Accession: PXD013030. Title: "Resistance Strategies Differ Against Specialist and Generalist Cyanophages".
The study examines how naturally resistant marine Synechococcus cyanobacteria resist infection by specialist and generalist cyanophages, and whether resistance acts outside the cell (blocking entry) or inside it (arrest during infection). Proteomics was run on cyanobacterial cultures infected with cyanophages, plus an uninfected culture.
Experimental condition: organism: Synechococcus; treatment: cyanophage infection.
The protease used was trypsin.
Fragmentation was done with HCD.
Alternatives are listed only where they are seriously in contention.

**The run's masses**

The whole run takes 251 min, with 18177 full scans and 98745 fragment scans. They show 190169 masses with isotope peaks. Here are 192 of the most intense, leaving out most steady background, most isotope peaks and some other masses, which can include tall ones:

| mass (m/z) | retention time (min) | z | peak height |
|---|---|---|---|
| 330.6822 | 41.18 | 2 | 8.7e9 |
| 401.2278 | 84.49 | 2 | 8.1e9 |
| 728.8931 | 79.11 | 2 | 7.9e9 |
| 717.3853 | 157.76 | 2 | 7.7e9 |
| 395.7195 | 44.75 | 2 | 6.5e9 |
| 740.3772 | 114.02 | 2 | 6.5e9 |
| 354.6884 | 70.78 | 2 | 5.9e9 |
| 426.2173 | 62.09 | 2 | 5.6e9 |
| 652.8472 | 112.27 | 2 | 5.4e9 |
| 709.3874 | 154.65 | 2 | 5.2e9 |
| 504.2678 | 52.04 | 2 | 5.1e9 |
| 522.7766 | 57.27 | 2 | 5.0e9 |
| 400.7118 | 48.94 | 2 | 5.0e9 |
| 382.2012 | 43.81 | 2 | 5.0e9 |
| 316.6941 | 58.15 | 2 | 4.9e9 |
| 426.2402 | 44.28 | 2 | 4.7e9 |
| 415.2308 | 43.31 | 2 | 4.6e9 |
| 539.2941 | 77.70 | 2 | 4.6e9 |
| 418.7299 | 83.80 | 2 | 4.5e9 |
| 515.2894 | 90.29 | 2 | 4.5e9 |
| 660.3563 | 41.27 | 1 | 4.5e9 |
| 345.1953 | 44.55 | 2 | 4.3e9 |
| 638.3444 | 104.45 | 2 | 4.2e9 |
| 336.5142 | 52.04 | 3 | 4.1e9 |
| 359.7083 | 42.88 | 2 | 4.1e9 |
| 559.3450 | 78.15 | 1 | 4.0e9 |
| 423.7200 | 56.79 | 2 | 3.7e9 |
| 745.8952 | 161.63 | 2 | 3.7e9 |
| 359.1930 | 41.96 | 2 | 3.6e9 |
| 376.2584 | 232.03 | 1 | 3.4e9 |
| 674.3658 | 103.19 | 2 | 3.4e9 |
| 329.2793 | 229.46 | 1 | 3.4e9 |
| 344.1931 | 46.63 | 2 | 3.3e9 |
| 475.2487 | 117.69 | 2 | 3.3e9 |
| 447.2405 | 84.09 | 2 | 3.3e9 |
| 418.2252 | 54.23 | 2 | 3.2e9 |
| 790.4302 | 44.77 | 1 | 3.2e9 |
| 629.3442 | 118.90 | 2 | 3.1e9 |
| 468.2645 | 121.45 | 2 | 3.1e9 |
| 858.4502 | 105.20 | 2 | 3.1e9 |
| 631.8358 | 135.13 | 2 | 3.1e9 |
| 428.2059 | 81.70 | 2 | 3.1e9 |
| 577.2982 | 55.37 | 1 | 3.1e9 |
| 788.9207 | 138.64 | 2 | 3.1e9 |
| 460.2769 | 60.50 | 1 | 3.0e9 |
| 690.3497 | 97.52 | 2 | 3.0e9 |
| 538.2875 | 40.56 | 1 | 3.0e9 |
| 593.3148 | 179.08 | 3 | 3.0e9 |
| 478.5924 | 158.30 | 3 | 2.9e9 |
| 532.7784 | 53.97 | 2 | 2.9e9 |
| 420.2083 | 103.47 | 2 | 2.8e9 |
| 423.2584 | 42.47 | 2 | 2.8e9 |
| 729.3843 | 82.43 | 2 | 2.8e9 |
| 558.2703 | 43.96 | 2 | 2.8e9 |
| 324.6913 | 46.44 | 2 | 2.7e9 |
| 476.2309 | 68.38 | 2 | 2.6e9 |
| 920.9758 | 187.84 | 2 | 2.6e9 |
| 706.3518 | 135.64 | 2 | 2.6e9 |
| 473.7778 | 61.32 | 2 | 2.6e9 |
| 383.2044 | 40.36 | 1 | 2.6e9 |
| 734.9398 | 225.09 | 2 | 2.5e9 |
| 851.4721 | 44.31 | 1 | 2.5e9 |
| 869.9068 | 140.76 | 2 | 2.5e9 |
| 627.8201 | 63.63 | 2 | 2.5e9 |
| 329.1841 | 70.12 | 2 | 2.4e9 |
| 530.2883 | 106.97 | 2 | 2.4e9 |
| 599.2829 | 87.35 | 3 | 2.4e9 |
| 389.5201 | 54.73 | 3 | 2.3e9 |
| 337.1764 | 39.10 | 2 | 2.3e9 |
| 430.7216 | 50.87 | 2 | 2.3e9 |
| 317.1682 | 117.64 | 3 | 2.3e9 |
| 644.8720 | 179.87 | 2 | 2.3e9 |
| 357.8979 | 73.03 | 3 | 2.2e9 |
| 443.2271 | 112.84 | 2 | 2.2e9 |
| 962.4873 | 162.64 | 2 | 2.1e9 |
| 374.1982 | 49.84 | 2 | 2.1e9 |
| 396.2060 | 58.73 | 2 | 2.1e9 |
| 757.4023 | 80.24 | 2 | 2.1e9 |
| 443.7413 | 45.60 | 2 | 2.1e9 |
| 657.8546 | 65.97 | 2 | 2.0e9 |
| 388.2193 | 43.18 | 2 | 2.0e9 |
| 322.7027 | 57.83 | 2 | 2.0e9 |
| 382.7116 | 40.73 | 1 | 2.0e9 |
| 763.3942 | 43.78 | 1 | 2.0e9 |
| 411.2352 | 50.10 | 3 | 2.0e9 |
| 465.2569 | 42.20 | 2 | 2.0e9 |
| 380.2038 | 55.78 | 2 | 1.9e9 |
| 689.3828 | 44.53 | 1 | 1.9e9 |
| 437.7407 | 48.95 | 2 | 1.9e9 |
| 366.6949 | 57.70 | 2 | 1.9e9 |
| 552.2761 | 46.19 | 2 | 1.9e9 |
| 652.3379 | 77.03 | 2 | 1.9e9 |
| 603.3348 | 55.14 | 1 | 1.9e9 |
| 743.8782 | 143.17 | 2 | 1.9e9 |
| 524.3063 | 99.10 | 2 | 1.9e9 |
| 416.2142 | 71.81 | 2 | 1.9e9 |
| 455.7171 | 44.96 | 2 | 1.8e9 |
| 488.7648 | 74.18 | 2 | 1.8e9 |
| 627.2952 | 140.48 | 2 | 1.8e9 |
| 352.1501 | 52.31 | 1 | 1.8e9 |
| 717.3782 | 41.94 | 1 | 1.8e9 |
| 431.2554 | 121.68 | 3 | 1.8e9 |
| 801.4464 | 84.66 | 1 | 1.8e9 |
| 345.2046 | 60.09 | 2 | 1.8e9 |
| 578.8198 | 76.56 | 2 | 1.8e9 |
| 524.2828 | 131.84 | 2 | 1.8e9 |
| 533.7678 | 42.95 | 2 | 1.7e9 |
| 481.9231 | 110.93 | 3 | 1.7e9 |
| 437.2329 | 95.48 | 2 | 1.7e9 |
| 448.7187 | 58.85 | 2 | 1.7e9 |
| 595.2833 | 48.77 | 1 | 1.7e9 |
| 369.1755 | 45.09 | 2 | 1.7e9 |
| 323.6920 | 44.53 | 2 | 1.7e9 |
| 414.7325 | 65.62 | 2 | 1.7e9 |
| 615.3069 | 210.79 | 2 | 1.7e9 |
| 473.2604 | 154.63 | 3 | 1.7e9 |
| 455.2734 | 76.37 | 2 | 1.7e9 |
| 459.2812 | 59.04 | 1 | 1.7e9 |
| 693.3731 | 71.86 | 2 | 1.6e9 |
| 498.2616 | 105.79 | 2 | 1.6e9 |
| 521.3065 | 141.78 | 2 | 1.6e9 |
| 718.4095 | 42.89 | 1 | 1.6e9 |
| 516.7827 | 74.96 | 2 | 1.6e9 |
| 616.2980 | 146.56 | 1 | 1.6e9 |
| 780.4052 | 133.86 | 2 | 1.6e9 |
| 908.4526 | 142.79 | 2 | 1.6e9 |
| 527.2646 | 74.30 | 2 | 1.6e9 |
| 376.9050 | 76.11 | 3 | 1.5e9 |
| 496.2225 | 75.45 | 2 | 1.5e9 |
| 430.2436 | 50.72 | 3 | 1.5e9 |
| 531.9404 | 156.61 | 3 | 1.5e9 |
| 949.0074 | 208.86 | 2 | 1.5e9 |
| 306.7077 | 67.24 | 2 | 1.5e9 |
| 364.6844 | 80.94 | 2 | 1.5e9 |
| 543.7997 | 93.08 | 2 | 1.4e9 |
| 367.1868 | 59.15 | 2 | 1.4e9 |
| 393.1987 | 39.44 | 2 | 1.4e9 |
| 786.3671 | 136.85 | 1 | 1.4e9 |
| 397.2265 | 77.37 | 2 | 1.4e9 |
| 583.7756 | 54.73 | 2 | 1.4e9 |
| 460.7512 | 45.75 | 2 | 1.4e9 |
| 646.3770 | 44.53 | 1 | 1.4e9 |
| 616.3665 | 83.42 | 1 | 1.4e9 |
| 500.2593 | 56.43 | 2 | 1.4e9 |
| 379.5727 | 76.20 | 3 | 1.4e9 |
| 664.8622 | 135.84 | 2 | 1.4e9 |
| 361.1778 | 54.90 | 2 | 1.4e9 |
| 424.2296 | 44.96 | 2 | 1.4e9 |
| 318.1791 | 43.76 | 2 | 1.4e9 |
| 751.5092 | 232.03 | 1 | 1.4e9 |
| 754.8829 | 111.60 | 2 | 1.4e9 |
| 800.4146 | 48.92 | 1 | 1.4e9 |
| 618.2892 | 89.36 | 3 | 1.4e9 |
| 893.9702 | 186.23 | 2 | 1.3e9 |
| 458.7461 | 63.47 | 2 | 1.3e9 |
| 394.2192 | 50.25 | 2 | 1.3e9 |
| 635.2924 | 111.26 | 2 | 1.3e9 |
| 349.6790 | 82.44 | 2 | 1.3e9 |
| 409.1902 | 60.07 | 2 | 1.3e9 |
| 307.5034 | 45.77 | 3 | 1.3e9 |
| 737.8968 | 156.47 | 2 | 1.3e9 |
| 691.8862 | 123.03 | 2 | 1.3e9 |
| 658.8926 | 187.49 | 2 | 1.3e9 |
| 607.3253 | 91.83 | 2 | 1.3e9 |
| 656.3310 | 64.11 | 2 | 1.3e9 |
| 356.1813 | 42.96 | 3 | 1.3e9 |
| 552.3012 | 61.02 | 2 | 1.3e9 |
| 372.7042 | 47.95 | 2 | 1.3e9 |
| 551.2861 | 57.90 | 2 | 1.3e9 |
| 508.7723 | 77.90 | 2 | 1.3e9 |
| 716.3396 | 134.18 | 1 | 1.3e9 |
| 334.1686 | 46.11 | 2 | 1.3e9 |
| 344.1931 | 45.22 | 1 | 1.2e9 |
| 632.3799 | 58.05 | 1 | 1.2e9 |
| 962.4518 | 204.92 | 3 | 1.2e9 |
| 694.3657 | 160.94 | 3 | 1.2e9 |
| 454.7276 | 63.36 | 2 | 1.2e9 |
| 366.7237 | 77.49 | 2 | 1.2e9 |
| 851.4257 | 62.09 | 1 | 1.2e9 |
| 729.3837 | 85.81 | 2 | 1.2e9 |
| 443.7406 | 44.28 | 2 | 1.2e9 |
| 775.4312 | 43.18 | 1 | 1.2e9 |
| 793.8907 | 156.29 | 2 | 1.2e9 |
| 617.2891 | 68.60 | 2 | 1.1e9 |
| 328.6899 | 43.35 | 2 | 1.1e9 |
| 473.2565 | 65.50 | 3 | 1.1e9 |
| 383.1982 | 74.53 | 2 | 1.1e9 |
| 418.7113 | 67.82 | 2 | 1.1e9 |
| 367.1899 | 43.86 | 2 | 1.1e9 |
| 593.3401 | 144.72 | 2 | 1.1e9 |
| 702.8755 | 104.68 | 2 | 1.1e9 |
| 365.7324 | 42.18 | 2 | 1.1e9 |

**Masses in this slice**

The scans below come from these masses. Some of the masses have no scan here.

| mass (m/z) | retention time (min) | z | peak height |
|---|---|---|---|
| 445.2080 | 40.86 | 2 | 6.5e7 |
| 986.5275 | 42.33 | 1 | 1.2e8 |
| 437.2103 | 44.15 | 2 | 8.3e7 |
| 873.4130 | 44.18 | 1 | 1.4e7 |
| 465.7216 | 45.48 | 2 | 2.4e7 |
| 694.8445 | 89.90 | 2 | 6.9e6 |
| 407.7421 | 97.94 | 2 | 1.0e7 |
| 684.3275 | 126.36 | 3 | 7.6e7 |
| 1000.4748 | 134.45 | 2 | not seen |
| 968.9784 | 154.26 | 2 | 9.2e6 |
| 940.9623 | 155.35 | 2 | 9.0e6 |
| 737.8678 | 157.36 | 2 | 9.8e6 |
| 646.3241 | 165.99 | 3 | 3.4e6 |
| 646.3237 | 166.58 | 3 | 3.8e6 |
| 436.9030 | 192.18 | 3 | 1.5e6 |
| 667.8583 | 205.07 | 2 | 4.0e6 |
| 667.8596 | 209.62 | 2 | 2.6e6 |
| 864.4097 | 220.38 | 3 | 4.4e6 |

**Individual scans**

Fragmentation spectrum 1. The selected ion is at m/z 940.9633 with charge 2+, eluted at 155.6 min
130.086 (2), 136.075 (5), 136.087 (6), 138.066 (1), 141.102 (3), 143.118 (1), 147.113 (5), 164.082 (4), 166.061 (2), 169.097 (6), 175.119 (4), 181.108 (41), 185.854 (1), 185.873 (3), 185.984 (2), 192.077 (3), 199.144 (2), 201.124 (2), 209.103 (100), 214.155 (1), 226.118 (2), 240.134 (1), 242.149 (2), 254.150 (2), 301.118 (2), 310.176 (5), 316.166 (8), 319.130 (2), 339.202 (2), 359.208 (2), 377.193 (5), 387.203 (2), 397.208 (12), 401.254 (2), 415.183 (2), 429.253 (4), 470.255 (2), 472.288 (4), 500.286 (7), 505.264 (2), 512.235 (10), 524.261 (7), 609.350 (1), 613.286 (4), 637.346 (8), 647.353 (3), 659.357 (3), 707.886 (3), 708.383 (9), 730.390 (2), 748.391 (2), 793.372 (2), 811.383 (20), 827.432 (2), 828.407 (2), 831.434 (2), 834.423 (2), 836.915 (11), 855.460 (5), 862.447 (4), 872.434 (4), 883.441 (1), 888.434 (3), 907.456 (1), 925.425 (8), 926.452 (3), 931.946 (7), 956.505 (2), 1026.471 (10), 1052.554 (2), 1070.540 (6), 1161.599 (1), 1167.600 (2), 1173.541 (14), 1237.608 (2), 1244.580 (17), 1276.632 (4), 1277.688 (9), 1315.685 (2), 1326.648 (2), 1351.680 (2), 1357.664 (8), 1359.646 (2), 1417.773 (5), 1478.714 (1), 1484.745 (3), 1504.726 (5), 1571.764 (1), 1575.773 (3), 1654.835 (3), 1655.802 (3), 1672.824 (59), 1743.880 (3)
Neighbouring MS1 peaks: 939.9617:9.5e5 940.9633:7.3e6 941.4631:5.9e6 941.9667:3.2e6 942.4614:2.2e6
Proposed peptide: HAPAFLAFTNPTTN[Deamidated]SYK
Estimated confidence: confident, 99%
Other contenders: nothing close
Ion assignments: y(1) +K = 147.113, y(2) +Y = 310.176, y(3) +S = 397.208, y(4) +N[Deamidated] = 512.235, y(5) +T = 613.286, y(7) +PT = 811.383, y(8) +N = 925.425, y(9) +T = 1026.471, y(10) +F = 1173.541, y(11) +A = 1244.580, y(12) +L = 1357.664, y(13) +F = 1504.726, y(14) +A = 1575.773, y(15) +P = 1672.824, y(15)^2 = 836.915, y(16)^2 +A = 872.434, b(2) +HA = 209.103, b(4) +PA = 377.193, b(5) +F = 524.261, b(6) +L = 637.346, b(7) +A = 708.383, b(8) +F = 855.460, b(9) +T = 956.505, b(10) +N = 1070.540, b(11) +P = 1167.600, y(1)-NH3 = 130.086, y(7)-H2O = 793.372, y(15)-NH3 = 1655.802, y(15)-NH3^2 = 828.407, b(13)-H2O = 1351.680, a(2) = 181.108, a(6) = 609.350, int(AP-CO) = 141.102, int(AP) = 169.097, int(APA) = 240.134, int(PAF) = 316.166, int(APAF) = 387.203, int(PTTN[Deamidated]) = 415.183, int(PAFL) = 429.253, int(PAFLA) = 500.286, int(PAFLAF) = 647.353, imm. Y = 136.075

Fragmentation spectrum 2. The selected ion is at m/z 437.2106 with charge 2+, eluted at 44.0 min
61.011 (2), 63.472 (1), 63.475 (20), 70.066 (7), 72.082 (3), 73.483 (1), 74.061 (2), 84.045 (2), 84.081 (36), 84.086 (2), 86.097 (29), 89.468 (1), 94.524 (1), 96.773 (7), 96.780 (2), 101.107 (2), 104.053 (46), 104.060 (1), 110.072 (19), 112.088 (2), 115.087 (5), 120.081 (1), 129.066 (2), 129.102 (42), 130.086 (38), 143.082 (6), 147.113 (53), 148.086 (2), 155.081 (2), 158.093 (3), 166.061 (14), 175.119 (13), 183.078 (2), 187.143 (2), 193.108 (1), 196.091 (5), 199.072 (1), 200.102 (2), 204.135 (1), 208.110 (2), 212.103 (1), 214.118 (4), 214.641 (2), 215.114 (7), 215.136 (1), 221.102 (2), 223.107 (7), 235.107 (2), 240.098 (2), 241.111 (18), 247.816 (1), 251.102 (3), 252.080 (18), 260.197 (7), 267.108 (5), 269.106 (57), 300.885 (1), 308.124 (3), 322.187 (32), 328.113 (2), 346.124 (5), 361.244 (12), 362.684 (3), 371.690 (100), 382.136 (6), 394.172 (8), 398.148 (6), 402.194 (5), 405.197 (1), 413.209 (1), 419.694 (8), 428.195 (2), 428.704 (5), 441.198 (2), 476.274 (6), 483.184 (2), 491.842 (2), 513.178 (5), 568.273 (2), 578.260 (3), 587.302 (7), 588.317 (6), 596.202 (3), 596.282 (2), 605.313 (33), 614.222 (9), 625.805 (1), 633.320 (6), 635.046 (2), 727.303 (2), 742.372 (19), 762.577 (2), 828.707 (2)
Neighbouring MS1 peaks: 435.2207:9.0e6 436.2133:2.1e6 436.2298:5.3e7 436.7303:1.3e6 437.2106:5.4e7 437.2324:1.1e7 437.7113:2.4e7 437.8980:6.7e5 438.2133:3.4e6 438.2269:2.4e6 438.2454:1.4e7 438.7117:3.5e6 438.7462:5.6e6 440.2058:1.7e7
Proposed peptide: MHEDTLK
Estimated confidence: confident, 99%
Other contenders: nothing close
Ion assignments: y(1) +K = 147.113, y(2) +L = 260.197, y(3) +T = 361.244, y(4) +D = 476.274, y(5) +E = 605.313, y(6) +H = 742.372, y(6)^2 = 371.690, b(2) +MH = 269.106, b(3) +E = 398.148, b(4) +D = 513.178, b(5) +T = 614.222, b(6) +L = 727.303, y(1)-H2O = 129.102, y(1)-NH3 = 130.086, y(5)-H2O = 587.302, y(6)-H2O^2 = 362.684, a(2) = 241.111, int(HE) = 267.108, int(EDT-H2O) = 328.113, int(EDT) = 346.124, int(HED) = 382.136, int(HEDT) = 483.184, imm. T = 74.061, imm. E-H2O = 84.045, imm. K-NH3 = 84.081, imm. L/I = 86.097, imm. K = 101.107, imm. M = 104.053, imm. H = 110.072

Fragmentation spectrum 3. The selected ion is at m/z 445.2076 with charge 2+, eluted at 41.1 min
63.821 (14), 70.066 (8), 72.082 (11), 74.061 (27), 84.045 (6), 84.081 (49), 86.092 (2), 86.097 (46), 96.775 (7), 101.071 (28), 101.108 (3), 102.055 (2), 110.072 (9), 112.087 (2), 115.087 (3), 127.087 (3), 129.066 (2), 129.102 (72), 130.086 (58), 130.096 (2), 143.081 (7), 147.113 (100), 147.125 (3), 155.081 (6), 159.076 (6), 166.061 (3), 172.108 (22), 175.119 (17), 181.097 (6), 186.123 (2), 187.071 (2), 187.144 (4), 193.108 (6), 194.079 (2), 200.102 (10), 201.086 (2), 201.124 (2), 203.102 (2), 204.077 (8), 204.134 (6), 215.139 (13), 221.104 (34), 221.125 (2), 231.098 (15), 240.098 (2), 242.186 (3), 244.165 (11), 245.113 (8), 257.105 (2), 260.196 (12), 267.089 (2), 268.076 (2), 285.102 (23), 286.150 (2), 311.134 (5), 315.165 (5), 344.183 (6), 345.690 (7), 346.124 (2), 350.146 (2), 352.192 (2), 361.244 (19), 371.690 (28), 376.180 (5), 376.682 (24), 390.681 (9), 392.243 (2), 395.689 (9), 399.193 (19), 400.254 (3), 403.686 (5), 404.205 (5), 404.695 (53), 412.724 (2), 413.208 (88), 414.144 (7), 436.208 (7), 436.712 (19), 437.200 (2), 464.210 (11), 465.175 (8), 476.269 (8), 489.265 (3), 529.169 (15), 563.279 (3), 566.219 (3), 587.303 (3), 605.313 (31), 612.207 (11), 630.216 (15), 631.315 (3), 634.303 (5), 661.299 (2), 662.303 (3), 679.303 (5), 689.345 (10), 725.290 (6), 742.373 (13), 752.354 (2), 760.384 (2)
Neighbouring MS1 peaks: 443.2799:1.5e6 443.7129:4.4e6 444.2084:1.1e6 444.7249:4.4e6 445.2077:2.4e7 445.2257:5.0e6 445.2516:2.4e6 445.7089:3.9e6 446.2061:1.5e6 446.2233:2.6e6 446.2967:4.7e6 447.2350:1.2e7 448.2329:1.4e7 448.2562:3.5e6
Against scan 2, the neutral mass is about 15.99 Da heavier. The peaks in common include that scan's y(1), y(2), y(3), y(4), y(5), y(6) and y(6)^2. Shifted by that mass: scan 2's b(2) to 285.102, b(3) to 414.144, b(4) to 529.169, b(5) to 630.216.
Proposed peptide: M[Oxidation]HEDTLK
Estimated confidence: confident, 99%
Other contenders: nothing close
Ion assignments: y(1) +K = 147.113, y(2) +L = 260.196, y(3) +T = 361.244, y(4) +D = 476.269, y(5) +E = 605.313, y(6) +H = 742.373, y(6)^2 = 371.690, b(2) +M[Oxidation]H = 285.102, b(3) +E = 414.144, b(4) +D = 529.169, b(5) +T = 630.216, y(1)-H2O = 129.102, y(1)-NH3 = 130.086, y(2)-H2O = 242.186, y(5)-H2O = 587.303, b(2)-CH4SO = 221.104, b(2)-H2O = 267.089, b(3)-CH4SO = 350.146, b(4)-CH4SO = 465.175, b(5)-CH4SO = 566.219, b(5)-H2O = 612.207, b(6)-CH4SO = 679.303, b(6)-H2O = 725.290, a(2) = 257.105, prec-CH4SO^2 = 413.208, int(EDT) = 346.124, imm. T = 74.061, imm. E-H2O = 84.045, imm. K-NH3 = 84.081, imm. L/I = 86.097, imm. K = 101.108, imm. E = 102.055, imm. H = 110.072

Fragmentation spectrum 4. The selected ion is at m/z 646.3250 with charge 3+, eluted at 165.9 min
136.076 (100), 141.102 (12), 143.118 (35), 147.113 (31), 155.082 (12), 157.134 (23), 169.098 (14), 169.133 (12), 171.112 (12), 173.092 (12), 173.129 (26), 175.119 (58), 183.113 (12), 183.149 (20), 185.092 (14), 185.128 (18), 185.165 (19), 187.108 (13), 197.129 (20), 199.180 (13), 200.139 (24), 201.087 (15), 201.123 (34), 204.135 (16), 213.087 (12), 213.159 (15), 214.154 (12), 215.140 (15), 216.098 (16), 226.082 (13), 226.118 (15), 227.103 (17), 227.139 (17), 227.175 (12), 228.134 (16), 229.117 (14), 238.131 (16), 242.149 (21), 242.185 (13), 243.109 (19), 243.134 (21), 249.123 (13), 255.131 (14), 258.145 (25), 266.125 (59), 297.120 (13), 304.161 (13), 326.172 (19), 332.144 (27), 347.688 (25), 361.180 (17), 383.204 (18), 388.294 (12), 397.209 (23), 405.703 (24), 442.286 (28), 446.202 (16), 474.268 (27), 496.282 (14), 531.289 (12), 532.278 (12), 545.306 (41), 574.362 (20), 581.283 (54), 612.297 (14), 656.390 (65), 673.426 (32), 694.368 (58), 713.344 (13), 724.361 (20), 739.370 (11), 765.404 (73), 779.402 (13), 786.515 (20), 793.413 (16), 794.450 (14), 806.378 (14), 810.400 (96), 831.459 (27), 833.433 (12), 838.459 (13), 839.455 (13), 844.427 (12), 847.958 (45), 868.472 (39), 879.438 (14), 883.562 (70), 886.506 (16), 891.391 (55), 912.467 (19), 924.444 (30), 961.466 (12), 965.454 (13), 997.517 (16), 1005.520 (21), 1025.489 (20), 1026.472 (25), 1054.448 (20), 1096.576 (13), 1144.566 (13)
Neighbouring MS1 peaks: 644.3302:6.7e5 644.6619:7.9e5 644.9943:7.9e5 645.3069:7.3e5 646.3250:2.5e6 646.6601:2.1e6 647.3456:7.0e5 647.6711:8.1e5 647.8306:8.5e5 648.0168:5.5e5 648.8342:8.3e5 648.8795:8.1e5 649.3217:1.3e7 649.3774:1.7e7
Proposed peptide: H[Carbamidomethyl]APAFLAFTNPTTNSYK
Estimated confidence: tentative, 40%
Other contenders: [Carbamidomethyl]-HAPAFLAFTNPTTNSYK (doubtful, 30%); something else (doubtful, 30%)
The peaks do not settle the modification site.
Ion assignments for the first candidate: y(1) +K = 147.113, y(3) +SY = 397.209, y(5) +TN = 612.297, y(6) +T = 713.344, y(7) +P = 810.400, y(7)^2 = 405.703, y(8) +N = 924.444, y(9) +T = 1025.489, b(2) +H[Carbamidomethyl]A = 266.125, b(5) +PAF = 581.283, b(6) +L = 694.368, b(6)^2 = 347.688, b(7) +A = 765.404, b(7)^2 = 383.204, b(8) +F = 912.467, a(2) = 238.131, imm. Y = 136.076

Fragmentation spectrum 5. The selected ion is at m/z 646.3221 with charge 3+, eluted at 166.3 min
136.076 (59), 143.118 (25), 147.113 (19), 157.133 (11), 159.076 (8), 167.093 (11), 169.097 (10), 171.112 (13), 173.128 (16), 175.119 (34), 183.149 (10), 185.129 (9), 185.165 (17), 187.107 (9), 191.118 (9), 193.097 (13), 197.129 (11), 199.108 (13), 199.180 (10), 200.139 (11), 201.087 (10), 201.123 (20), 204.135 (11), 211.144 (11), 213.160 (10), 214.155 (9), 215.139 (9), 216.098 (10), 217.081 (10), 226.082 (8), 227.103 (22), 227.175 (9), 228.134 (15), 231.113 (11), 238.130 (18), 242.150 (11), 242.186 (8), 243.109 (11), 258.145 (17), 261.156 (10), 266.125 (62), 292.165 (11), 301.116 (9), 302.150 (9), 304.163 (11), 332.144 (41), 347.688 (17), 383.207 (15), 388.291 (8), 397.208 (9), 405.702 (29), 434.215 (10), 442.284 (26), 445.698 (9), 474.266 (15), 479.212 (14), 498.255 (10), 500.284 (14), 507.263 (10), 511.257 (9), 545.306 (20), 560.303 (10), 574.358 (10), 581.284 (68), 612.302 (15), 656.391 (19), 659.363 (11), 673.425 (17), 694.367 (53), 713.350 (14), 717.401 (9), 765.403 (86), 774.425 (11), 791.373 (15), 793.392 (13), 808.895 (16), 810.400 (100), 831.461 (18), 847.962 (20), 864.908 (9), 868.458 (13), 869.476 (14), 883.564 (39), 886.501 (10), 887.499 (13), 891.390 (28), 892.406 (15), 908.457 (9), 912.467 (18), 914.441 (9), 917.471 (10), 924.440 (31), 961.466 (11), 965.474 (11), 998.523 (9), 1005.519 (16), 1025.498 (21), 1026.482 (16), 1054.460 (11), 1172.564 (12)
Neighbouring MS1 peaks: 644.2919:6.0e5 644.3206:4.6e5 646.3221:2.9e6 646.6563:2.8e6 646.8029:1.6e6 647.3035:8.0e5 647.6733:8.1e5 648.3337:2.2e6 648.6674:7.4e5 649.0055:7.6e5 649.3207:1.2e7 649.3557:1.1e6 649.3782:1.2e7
Proposed peptide: H[Carbamidomethyl]APAFLAFTNPTTNSYK
Estimated confidence: tentative, 45%
Other contenders: [Carbamidomethyl]-HAPAFLAFTNPTTNSYK (doubtful, 25%); something else (doubtful, 30%)
The peaks do not settle the modification site.
Ion assignments for the first candidate: y(1) +K = 147.113, y(3) +SY = 397.208, y(3)^2 = 199.108, y(4) +N = 511.257, y(5) +T = 612.302, y(6) +T = 713.350, y(7) +P = 810.400, y(7)^2 = 405.702, y(8) +N = 924.440, y(9) +T = 1025.498, y(10) +F = 1172.564, b(2) +H[Carbamidomethyl]A = 266.125, b(4) +PA = 434.215, b(5) +F = 581.284, b(6) +L = 694.367, b(6)^2 = 347.688, b(7) +A = 765.403, b(7)^2 = 383.207, b(8) +F = 912.467, b(9)^2 +T = 507.263, y(2)-H2O = 292.165, b(9)-H2O^2 = 498.255, a(1) = 167.093, a(2) = 238.130, int(LA-CO) = 157.133, int(AP) = 169.097, int(LA) = 185.129, int(TN) = 216.098, int(PAFLA) = 500.284, imm. Y = 136.076

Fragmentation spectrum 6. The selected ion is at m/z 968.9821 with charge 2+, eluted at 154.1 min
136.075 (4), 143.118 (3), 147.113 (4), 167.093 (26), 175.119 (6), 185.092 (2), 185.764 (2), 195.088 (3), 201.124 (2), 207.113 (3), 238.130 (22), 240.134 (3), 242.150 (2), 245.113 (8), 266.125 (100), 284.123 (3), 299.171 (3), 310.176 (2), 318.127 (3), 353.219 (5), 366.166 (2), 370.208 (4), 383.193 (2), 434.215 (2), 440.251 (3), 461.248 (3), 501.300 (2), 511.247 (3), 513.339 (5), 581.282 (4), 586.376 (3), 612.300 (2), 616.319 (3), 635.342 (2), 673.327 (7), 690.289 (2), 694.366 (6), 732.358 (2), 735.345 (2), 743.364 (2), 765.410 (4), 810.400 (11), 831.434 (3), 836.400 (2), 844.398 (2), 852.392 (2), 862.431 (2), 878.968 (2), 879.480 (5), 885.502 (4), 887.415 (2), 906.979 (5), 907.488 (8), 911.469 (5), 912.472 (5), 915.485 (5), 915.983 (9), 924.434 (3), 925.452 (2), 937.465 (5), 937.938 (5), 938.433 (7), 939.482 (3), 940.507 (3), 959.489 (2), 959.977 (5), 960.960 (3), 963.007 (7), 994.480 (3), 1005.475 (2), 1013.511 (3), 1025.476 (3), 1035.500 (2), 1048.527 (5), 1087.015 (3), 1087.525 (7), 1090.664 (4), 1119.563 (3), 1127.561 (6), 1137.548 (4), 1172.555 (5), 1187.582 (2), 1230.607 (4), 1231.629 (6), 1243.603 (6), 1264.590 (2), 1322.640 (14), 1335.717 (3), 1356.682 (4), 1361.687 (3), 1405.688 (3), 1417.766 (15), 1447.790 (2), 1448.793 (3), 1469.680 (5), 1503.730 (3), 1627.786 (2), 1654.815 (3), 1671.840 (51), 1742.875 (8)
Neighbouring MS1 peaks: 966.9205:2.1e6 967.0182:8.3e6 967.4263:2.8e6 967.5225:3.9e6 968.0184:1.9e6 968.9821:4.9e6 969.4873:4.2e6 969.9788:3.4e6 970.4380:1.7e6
Proposed peptide: [Carbamidomethyl]-HAPAFLAFTNPTTNSYK
Estimated confidence: tentative, 50%
Other contenders: H[Carbamidomethyl]APAFLAFTNPTTNSYK (tentative, 40%)
The peaks do not settle the modification site.
Ion assignments for the first candidate: y(1) +K = 147.113, y(2) +Y = 310.176, y(4) +NS = 511.247, y(5) +T = 612.300, y(7) +PT = 810.400, y(8) +N = 924.434, y(10) +FT = 1172.555, y(11) +A = 1243.603, y(12) +L = 1356.682, y(13) +F = 1503.730, y(15) +PA = 1671.840, y(16) +A = 1742.875, b(1) +[Carbamidomethyl]-H = 195.088, b(2) +A = 266.125, b(4) +PA = 434.215, b(5) +F = 581.282, b(6) +L = 694.366, b(7) +A = 765.410, b(8) +F = 912.472, b(9) +T = 1013.511, b(10) +N = 1127.561, b(15) = 1627.786, y(13)-H2O^2 = 743.364, y(15)-NH3 = 1654.815, b(16)-NH3^2 = 887.415, a(1) = 167.093, a(2) = 238.130, prec-H2O^2 = 959.977, int(APA) = 240.134, imm. Y = 136.075

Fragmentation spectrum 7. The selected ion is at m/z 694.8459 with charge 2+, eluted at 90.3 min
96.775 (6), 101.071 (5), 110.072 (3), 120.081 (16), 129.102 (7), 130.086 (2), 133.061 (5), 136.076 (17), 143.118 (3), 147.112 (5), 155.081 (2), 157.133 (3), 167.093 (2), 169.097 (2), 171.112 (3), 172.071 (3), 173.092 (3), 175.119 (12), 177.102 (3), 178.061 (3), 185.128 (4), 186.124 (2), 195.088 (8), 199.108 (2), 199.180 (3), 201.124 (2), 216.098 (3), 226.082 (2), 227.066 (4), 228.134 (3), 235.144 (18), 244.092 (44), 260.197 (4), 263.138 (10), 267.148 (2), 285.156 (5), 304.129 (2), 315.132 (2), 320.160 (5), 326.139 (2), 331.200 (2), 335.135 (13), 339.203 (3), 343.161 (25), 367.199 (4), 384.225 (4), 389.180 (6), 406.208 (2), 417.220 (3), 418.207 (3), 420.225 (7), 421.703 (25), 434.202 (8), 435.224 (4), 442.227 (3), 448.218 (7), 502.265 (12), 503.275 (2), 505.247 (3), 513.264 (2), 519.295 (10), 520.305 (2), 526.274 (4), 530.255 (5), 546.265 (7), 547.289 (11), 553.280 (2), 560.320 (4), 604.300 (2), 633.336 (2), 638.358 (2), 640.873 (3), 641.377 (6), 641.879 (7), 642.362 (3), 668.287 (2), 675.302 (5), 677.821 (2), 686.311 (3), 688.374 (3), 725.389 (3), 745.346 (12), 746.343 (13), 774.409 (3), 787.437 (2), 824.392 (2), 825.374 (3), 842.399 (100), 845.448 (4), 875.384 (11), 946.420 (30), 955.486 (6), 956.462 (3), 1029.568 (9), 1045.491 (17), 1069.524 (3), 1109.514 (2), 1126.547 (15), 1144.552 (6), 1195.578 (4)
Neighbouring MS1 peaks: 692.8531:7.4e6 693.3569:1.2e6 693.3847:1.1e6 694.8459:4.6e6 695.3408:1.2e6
Proposed peptide: VYGNLPPTENER
Estimated confidence: confident, 99%
Other contenders: nothing close
Ion assignments: y(1) +R = 175.119, y(3) +NE = 418.207, y(6) +PTE = 745.346, y(7) +P = 842.399, y(7)^2 = 421.703, y(8) +L = 955.486, y(9) +N = 1069.524, y(10) +G = 1126.547, b(2) +VY = 263.138, b(3) +G = 320.160, b(4) +N = 434.202, b(5) +L = 547.289, y(7)-H2O = 824.392, y(7)-NH3 = 825.374, y(10)-NH3 = 1109.514, b(5)-NH3 = 530.255, a(2) = 235.144, a(4) = 406.208, a(5) = 519.295, int(GNL) = 285.156, int(YGN) = 335.135, int(YGNL) = 448.218, int(PPTENE) = 668.287, imm. Y = 136.076

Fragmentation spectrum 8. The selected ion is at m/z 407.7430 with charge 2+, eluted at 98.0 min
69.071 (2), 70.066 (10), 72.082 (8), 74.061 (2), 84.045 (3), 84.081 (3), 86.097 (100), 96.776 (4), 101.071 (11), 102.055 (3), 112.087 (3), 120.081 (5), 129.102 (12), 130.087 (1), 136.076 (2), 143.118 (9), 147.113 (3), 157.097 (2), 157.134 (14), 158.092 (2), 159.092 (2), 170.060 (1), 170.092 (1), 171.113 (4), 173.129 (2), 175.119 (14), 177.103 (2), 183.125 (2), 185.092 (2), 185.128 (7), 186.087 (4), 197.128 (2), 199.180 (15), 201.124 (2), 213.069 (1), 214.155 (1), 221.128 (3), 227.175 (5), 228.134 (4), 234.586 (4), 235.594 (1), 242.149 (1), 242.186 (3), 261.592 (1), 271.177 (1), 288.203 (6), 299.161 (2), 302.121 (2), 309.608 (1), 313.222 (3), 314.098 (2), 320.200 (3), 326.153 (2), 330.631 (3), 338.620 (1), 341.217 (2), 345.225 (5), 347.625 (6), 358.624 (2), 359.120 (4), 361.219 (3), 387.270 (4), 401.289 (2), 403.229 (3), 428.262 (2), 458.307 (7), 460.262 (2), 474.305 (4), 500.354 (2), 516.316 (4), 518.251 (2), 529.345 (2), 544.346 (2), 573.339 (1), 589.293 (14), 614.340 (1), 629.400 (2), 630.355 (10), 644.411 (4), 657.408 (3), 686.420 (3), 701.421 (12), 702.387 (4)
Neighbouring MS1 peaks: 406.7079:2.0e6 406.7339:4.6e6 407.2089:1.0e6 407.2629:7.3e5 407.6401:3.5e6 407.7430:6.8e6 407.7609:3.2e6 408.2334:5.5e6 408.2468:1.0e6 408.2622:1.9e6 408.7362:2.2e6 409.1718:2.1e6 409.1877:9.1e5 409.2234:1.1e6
Proposed peptide: LAGDLGLR
Estimated confidence: fairly confident, 90%
Other contenders: ALENVIR (doubtful, 5%)
More than one sequence is compatible with the scan.
Ion assignments for the first candidate: y(1) +R = 175.119, y(2) +L = 288.203, y(3) +G = 345.225, y(4) +L = 458.307, y(5) +D = 573.339, y(6) +G = 630.355, b(2) +LA = 185.128, b(3) +G = 242.149, y(1)-NH3 = 158.092, y(2)-NH3 = 271.177, a(2) = 157.134, a(3) = 214.155, int(LG-CO) = 143.118, int(LG) = 171.113, imm. L/I = 86.097, imm. R-NH3 = 112.087

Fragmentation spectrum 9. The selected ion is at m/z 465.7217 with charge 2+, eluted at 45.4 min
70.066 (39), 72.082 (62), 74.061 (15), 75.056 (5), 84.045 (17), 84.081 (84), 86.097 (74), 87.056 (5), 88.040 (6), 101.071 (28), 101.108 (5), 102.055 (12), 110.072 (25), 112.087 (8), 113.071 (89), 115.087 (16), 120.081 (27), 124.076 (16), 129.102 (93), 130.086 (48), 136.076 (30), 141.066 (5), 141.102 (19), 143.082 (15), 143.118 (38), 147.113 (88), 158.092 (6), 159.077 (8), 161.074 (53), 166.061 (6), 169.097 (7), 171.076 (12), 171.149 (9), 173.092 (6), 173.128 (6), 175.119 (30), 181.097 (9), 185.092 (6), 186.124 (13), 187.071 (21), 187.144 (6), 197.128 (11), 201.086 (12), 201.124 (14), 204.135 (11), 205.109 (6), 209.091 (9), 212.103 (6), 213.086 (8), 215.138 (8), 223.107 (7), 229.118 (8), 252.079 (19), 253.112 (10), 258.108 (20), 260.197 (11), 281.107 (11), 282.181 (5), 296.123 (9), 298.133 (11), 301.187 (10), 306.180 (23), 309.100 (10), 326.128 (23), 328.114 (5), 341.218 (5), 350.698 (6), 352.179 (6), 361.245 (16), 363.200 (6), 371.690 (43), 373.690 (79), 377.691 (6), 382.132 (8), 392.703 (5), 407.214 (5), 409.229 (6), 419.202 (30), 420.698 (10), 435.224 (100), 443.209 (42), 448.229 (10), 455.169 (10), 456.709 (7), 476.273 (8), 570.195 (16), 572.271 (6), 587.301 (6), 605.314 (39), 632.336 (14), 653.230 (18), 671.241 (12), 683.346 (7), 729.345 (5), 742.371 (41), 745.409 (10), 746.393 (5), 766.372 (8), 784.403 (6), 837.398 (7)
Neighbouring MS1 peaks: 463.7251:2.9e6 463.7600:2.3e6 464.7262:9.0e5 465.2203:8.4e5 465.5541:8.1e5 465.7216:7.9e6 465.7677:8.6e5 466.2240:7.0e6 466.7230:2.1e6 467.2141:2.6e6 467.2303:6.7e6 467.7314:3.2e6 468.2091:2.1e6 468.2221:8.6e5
Compared with scan 2, the neutral mass is about 57.02 Da heavier. The peaks in common include scan 2's y(1), y(2), y(3), y(4), y(5), y(6) and y(6)^2. Moved by the same mass: that scan's b(2) to 326.128, b(3) to 455.169, b(4) to 570.195, b(5) to 671.241.
Proposed peptide: [Carbamidomethyl]-MHEDTLK
Estimated confidence: fairly confident, 85%
Other contenders: M[Carbamidomethyl]HEDTLK (doubtful, 5%)
The peaks do not settle the modification site.
Ion assignments for the first candidate: y(1) +K = 147.113, y(2) +L = 260.197, y(3) +T = 361.245, y(4) +D = 476.273, y(5) +E = 605.314, y(6) +H = 742.371, y(6)^2 = 371.690, b(2) +[Carbamidomethyl]-MH = 326.128, b(3) +E = 455.169, b(4) +D = 570.195, b(5) +T = 671.241, y(1)-H2O = 129.102, y(1)-NH3 = 130.086, y(5)-H2O = 587.301, b(5)-H2O = 653.230, a(1) = 161.074, a(2) = 298.133, imm. T = 74.061, imm. E-H2O = 84.045, imm. K-NH3 = 84.081, imm. L/I = 86.097, imm. D = 88.040, imm. K = 101.108, imm. E = 102.055, imm. H = 110.072

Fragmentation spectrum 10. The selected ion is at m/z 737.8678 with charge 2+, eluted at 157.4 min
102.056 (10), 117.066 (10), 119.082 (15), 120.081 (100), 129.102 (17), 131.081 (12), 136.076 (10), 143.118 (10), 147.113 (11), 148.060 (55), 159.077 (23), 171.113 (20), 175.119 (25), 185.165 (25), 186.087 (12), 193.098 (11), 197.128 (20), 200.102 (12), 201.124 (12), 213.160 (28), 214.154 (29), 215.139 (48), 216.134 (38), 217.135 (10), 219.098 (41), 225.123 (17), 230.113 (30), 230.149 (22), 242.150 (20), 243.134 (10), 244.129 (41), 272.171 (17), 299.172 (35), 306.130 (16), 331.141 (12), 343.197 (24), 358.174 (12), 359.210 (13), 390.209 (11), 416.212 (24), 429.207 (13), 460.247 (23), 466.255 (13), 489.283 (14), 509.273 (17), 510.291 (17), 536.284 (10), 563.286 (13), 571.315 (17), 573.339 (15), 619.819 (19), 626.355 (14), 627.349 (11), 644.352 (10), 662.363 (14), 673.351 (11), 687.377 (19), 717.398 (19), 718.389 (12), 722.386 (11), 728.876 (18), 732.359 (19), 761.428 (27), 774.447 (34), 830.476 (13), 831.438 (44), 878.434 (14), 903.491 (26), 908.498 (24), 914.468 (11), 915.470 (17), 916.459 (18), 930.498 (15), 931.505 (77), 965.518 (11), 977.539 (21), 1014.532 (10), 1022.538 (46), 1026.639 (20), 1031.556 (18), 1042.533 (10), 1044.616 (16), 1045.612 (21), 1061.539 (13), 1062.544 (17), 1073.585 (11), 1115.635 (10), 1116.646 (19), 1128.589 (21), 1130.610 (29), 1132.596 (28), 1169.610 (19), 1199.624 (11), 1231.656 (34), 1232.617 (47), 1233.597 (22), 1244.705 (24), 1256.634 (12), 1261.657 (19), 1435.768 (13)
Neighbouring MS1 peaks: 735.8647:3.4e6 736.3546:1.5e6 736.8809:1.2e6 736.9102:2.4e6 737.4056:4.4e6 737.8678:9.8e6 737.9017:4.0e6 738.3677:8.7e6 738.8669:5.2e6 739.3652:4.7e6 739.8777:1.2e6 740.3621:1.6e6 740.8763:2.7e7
Proposed peptide: IGAPHSVVFGGFSAE
Estimated confidence: confident, 99%
Other contenders: nothing close
Ion assignments: y(1) +E = 148.060, y(2) +A = 219.098, y(3) +S = 306.130, y(12) = 1233.597, b(2) +IG = 171.113, b(3) +A = 242.150, b(7) = 662.363, b(8) +V = 761.428, b(9) +F = 908.498, b(10) +G = 965.518, b(11) +G = 1022.538, b(12) +F = 1169.610, b(13) +S = 1256.634, b(7)-H2O = 644.352, b(13)-H2O^2 = 619.819, a(2) = 143.118, a(3) = 214.154, imm. E = 102.056, imm. F = 120.081

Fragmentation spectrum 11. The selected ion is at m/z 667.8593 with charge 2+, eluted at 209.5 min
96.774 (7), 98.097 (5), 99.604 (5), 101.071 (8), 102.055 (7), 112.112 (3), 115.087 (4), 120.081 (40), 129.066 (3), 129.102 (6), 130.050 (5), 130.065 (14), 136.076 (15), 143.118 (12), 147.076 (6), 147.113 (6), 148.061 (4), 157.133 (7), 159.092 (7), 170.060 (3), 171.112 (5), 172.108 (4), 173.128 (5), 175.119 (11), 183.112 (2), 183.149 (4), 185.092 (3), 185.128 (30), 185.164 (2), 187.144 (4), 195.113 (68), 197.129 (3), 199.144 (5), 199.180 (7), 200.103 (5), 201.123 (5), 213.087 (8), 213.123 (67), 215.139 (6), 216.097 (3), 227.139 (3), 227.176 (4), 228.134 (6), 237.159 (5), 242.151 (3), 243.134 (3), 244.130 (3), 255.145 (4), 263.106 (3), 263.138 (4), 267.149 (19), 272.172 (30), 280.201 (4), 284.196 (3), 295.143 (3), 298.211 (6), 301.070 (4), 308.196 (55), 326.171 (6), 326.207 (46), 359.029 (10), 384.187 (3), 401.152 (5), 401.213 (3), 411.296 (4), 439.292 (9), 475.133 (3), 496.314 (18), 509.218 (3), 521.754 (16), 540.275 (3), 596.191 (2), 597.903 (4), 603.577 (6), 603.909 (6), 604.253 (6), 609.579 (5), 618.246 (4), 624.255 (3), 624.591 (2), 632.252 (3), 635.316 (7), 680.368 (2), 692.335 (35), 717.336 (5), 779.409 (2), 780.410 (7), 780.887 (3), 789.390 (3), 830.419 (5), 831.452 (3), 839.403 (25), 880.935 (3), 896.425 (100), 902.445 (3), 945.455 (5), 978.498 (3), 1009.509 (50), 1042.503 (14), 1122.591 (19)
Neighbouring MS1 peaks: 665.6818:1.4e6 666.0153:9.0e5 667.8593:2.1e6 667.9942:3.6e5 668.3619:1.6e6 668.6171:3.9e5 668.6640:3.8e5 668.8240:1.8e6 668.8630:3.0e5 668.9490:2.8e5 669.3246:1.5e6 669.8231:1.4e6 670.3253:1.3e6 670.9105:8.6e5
Proposed peptide: [Delta:H(2)C(2)]-VSILGFGSFEPR
Estimated confidence: fairly confident, 90%
Other contenders: nothing close
Ion assignments: y(1) +R = 175.119, y(2) +P = 272.172, y(3) +E = 401.213, y(5) +SF = 635.316, y(6) +G = 692.335, y(7) +F = 839.403, y(8) +G = 896.425, y(9) +L = 1009.509, y(10) +I = 1122.591, b(2) +[Delta:H(2)C(2)]-VS = 213.123, b(3) +I = 326.207, b(4) +L = 439.292, b(5) +G = 496.314, y(2)-NH3 = 255.145, y(3)-NH3 = 384.187, b(2)-H2O = 195.113, b(3)-H2O = 308.196, a(1) = 98.097, a(2) = 185.128, a(3) = 298.211, a(4) = 411.296, int(LG-CO) = 143.118, int(LG) = 171.112, int(SI-CO) = 173.128, int(SI-H2O) = 183.112, int(IL-CO) = 199.180, int(SI) = 201.123, int(IL) = 227.176, int(ILG) = 284.196, imm. E = 102.055, imm. F = 120.081

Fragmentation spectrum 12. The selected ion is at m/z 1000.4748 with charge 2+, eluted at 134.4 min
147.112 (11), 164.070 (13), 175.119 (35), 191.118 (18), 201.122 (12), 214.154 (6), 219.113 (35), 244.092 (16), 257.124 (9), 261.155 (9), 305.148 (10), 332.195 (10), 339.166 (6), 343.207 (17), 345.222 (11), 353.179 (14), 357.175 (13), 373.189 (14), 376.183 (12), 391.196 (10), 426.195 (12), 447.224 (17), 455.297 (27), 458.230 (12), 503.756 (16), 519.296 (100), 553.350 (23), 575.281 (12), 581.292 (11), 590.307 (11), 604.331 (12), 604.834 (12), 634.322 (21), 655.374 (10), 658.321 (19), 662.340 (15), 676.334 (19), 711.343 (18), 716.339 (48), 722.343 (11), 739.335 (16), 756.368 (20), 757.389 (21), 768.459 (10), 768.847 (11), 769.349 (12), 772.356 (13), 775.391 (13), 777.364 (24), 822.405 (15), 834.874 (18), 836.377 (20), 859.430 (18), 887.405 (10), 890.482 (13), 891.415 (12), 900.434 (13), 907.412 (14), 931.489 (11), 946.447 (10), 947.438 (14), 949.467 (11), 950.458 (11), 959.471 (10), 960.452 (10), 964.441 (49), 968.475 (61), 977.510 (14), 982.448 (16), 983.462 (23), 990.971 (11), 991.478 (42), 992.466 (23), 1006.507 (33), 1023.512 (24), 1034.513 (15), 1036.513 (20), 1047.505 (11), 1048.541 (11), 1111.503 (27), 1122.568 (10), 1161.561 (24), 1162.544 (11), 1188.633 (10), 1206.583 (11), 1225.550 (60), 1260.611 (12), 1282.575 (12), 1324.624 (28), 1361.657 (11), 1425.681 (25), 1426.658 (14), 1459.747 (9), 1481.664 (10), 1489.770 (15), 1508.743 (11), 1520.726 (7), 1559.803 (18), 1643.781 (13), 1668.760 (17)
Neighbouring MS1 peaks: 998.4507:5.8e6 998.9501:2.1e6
Proposed peptide: AFIDQTVNFGASDDPM[Oxidation]KK
Estimated confidence: confident, 99%
Other contenders: nothing close
Ion assignments: y(1) +K = 147.112, y(4) +PM[Oxidation]K = 519.296, y(5) +D = 634.322, y(7) +SD = 836.377, y(8) +A = 907.412, y(9) +G = 964.441, y(10) +F = 1111.503, y(11) +N = 1225.550, y(12) +V = 1324.624, y(13) +T = 1425.681, y(14)^2 +Q = 777.364, y(15) +D = 1668.760, y(15)^2 = 834.874, y(16)^2 +I = 891.415, b(2) +AF = 219.113, b(3) +I = 332.195, b(4) +D = 447.224, b(5) +Q = 575.281, b(6) +T = 676.334, b(7) +V = 775.391, b(9) +NF = 1036.513, b(14) = 1481.664, y(4)-CH4SO = 455.297, y(9)-H2O = 946.447, y(10)-CH4SO = 1047.505, y(12)-CH4SO = 1260.611, y(14)-NH3^2 = 768.847, b(6)-H2O = 658.321, b(7)-H2O = 757.389, a(2) = 191.118, prec-CH4SO^2 = 968.475, prec-H2O^2 = 991.478, int(IDQ) = 357.175, int(PM[Oxidation]K) = 373.189, int(FID) = 376.183, y(14)-NH3^2+i = 769.349

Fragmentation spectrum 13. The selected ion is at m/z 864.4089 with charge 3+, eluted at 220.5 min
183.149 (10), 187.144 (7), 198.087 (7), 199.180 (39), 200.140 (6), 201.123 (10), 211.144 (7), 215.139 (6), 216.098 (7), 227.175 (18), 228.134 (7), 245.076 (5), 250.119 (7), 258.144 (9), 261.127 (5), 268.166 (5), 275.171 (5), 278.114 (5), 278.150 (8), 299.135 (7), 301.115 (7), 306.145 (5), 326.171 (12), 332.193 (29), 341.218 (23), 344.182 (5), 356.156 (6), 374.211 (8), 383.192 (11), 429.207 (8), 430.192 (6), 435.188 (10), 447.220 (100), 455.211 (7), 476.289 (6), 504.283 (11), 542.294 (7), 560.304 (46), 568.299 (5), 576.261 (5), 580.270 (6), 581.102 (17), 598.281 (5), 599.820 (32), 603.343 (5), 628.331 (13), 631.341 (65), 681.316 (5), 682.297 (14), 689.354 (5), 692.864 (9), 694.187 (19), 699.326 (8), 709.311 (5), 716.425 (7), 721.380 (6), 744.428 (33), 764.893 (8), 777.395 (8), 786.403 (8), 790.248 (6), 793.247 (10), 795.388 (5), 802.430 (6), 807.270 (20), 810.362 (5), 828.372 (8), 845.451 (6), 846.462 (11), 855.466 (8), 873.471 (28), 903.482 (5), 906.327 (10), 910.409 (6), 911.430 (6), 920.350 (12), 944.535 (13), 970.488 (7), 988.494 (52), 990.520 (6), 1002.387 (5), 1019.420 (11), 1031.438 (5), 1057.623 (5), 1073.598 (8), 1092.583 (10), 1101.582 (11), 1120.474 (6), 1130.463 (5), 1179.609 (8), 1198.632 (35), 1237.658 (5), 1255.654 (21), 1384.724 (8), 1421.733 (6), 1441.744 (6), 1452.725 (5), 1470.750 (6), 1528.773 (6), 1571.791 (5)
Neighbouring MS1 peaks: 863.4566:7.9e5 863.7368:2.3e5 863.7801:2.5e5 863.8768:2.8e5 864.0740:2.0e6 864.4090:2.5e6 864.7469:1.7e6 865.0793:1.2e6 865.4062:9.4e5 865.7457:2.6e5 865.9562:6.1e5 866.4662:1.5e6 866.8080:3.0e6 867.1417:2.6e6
Proposed peptide: no confident match

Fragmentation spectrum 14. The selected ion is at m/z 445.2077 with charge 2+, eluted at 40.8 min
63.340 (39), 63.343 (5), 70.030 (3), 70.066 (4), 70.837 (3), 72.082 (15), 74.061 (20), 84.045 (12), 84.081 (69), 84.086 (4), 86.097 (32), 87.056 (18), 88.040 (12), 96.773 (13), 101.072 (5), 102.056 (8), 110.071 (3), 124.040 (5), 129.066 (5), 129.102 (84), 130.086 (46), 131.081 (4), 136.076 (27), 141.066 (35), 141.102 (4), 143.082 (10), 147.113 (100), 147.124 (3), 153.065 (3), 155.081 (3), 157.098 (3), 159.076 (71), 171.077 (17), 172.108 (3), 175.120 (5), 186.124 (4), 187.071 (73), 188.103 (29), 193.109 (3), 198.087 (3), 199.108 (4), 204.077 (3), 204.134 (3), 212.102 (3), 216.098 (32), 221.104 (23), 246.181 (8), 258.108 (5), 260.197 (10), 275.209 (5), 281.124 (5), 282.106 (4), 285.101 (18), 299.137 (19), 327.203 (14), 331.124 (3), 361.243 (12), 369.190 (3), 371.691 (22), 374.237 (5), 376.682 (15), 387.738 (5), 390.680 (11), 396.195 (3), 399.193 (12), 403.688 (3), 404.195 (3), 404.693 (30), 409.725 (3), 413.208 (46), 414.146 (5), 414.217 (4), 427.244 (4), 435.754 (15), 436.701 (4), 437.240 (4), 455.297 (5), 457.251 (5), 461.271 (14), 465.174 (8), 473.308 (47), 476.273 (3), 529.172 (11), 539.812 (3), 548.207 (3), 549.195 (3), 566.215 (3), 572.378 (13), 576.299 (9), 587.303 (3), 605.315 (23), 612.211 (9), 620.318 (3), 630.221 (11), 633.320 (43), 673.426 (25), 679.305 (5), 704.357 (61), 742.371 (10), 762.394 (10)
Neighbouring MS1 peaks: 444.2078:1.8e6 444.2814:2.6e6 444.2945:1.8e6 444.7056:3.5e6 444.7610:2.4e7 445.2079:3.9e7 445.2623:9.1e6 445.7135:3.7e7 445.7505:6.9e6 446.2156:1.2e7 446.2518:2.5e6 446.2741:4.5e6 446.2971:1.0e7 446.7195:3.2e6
Same precursor as scan 3 and at about the same time. Recurring here: that scan's b(5), y(1), y(2), y(3), y(4), y(5), y(6) and y(6)^2.
Proposed peptide: M[Oxidation]HEDTLK
Estimated confidence: confident, 99%
Other contenders: nothing close
Ion assignments: y(1) +K = 147.113, y(2) +L = 260.197, y(3) +T = 361.243, y(4) +D = 476.273, y(5) +E = 605.315, y(6) +H = 742.371, y(6)^2 = 371.691, b(2) +M[Oxidation]H = 285.101, b(3) +E = 414.146, b(4) +D = 529.172, b(5) +T = 630.221, y(1)-H2O = 129.102, y(1)-NH3 = 130.086, y(5)-H2O = 587.303, b(2)-CH4SO = 221.104, b(4)-CH4SO = 465.174, b(5)-H2O = 612.211, b(6)-CH4SO = 679.305, prec-CH4SO^2 = 413.208, prec-NH3^2 = 436.701, imm. T = 74.061, imm. E-H2O = 84.045, imm. K-NH3 = 84.081, imm. L/I = 86.097, imm. D = 88.040, imm. E = 102.056, imm. H = 110.071

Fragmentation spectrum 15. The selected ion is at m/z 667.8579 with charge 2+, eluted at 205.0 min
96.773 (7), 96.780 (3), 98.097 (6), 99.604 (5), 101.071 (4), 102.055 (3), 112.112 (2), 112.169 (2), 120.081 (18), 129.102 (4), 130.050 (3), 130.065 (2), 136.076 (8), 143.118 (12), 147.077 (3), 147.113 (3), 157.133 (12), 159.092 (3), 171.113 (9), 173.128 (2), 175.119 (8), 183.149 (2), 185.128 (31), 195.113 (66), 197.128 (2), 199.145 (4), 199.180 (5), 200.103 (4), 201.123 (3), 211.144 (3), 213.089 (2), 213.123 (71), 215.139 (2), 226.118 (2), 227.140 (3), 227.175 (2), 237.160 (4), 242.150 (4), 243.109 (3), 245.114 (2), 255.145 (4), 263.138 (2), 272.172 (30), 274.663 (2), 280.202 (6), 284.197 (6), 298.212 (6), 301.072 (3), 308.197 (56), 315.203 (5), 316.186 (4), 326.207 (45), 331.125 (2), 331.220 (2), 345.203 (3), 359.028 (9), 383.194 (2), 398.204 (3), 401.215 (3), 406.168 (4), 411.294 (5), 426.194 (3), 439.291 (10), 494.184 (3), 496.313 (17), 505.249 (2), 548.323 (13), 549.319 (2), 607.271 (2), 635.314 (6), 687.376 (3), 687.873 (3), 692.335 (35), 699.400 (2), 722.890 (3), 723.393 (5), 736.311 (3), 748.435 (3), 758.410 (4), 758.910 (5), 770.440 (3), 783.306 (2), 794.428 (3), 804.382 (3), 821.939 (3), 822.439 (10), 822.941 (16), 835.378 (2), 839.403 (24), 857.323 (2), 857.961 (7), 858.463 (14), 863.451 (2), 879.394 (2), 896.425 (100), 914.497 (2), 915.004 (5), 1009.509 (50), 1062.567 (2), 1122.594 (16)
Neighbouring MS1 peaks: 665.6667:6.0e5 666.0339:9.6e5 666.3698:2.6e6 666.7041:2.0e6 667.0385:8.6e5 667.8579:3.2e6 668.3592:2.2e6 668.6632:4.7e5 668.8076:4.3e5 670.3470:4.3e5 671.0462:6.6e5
Same precursor as scan 11, but 4 min earlier. Recurring here: scan 11's y(2), y(3), y(5), y(6), y(7), y(8), y(9) and y(10).
Proposed peptide: [Delta:H(2)C(2)]-VSILGFGSFEPR
Estimated confidence: fairly confident, 85%
Other contenders: something else (doubtful, 15%)
Ion assignments: y(1) +R = 175.119, y(2) +P = 272.172, y(3) +E = 401.215, y(5) +SF = 635.314, y(6) +G = 692.335, y(7) +F = 839.403, y(8) +G = 896.425, y(9) +L = 1009.509, y(10) +I = 1122.594, b(2) +[Delta:H(2)C(2)]-VS = 213.123, b(3) +I = 326.207, b(4) +L = 439.291, b(5) +G = 496.313, y(2)-NH3 = 255.145, y(8)-NH3 = 879.394, b(2)-H2O = 195.113, b(3)-H2O = 308.197, a(1) = 98.097, a(2) = 185.128, a(3) = 298.212, a(4) = 411.294, int(LG-CO) = 143.118, int(LG) = 171.113, int(SI-CO) = 173.128, int(IL-CO) = 199.180, int(SI) = 201.123, int(IL) = 227.175, int(ILG) = 284.197, imm. E = 102.055, imm. F = 120.081

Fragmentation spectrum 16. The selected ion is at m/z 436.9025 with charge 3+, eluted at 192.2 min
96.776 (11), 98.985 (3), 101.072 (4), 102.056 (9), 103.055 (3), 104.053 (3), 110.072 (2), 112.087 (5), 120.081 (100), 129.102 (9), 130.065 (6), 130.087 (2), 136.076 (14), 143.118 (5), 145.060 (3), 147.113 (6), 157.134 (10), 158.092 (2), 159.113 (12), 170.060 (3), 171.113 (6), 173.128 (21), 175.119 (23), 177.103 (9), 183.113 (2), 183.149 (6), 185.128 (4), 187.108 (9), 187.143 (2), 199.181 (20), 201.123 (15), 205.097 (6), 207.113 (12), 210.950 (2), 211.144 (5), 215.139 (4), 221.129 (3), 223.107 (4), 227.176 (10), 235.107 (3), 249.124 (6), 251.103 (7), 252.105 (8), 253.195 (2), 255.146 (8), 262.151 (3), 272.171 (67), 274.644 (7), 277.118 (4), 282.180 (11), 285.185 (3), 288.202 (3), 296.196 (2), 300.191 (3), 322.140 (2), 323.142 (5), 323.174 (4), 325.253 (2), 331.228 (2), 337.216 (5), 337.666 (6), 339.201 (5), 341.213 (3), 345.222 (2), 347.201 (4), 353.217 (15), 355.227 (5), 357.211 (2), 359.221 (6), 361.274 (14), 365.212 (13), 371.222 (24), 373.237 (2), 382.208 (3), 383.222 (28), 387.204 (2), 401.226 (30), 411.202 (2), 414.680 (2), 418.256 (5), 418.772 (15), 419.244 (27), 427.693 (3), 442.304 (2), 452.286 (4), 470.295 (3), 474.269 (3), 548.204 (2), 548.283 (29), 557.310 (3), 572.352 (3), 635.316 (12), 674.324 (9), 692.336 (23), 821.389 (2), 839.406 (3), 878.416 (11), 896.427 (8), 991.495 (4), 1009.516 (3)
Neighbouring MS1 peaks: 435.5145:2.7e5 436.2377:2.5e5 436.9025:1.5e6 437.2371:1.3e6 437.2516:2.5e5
Relative to scan 15, the neutral mass is about 26.02 Da lighter. The peaks in common include scan 15's y(1), y(2), y(5), y(6), y(7), y(8) and y(9). Shifted by that mass: scan 15's b(2) to 187.108, b(3) to 300.191, b(5) to 470.295.
Proposed peptide: VSILGFGSFEPR
Estimated confidence: confident, 99%
Other contenders: nothing close
Ion assignments: y(1) +R = 175.119, y(2) +P = 272.171, y(4) +FE = 548.283, y(4)^2 = 274.644, y(5) +S = 635.316, y(6) +G = 692.336, y(7) +F = 839.406, y(8) +G = 896.427, y(9) +L = 1009.516, b(2) +VS = 187.108, b(3) +I = 300.191, b(5) +LG = 470.295, y(1)-NH3 = 158.092, y(2)-NH3 = 255.146, y(6)-H2O = 674.324, y(6)-H2O^2 = 337.666, y(7)-H2O = 821.389, y(7)-H2O^2 = 411.202, y(8)-H2O = 878.416, y(9)-H2O = 991.495, b(3)-H2O = 282.180, b(5)-H2O = 452.286, a(2) = 159.113, a(5) = 442.304, int(LG-CO) = 143.118, int(GS) = 145.060, int(LG) = 171.113, int(SI-CO) = 173.128, int(GF-CO) = 177.103, int(SI-H2O) = 183.113, int(IL-CO) = 199.181, int(SI) = 201.123, int(GF) = 205.097, int(SF-CO) = 207.113, int(IL) = 227.176, int(SF) = 235.107, int(FE-CO) = 249.124, int(FE) = 277.118, imm. E = 102.056, imm. R-NH3 = 112.087, imm. F = 120.081

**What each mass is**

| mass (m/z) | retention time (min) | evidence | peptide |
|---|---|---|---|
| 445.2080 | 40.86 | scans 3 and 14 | M[Oxidation]HEDTLK |
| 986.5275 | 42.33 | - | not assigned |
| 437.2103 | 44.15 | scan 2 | MHEDTLK |
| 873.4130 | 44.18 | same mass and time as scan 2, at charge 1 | MHEDTLK |
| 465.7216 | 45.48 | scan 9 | [Carbamidomethyl]-MHEDTLK (site uncertain) |
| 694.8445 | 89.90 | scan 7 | VYGNLPPTENER |
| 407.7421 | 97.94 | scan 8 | LAGDLGLR |
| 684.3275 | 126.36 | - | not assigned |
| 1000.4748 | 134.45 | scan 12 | AFIDQTVNFGASDDPM[Oxidation]KK |
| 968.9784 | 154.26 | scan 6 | [Carbamidomethyl]-HAPAFLAFTNPTTNSYK (site uncertain) |
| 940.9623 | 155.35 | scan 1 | HAPAFLAFTNPTTN[Deamidated]SYK |
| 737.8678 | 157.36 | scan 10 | IGAPHSVVFGGFSAE |
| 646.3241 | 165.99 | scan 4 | H[Carbamidomethyl]APAFLAFTNPTTNSYK (only a guess) |
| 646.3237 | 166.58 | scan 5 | H[Carbamidomethyl]APAFLAFTNPTTNSYK (only a guess) |
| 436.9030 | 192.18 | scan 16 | VSILGFGSFEPR |
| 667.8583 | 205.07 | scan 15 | [Delta:H(2)C(2)]-VSILGFGSFEPR |
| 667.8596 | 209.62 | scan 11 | [Delta:H(2)C(2)]-VSILGFGSFEPR |
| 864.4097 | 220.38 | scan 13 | not assigned |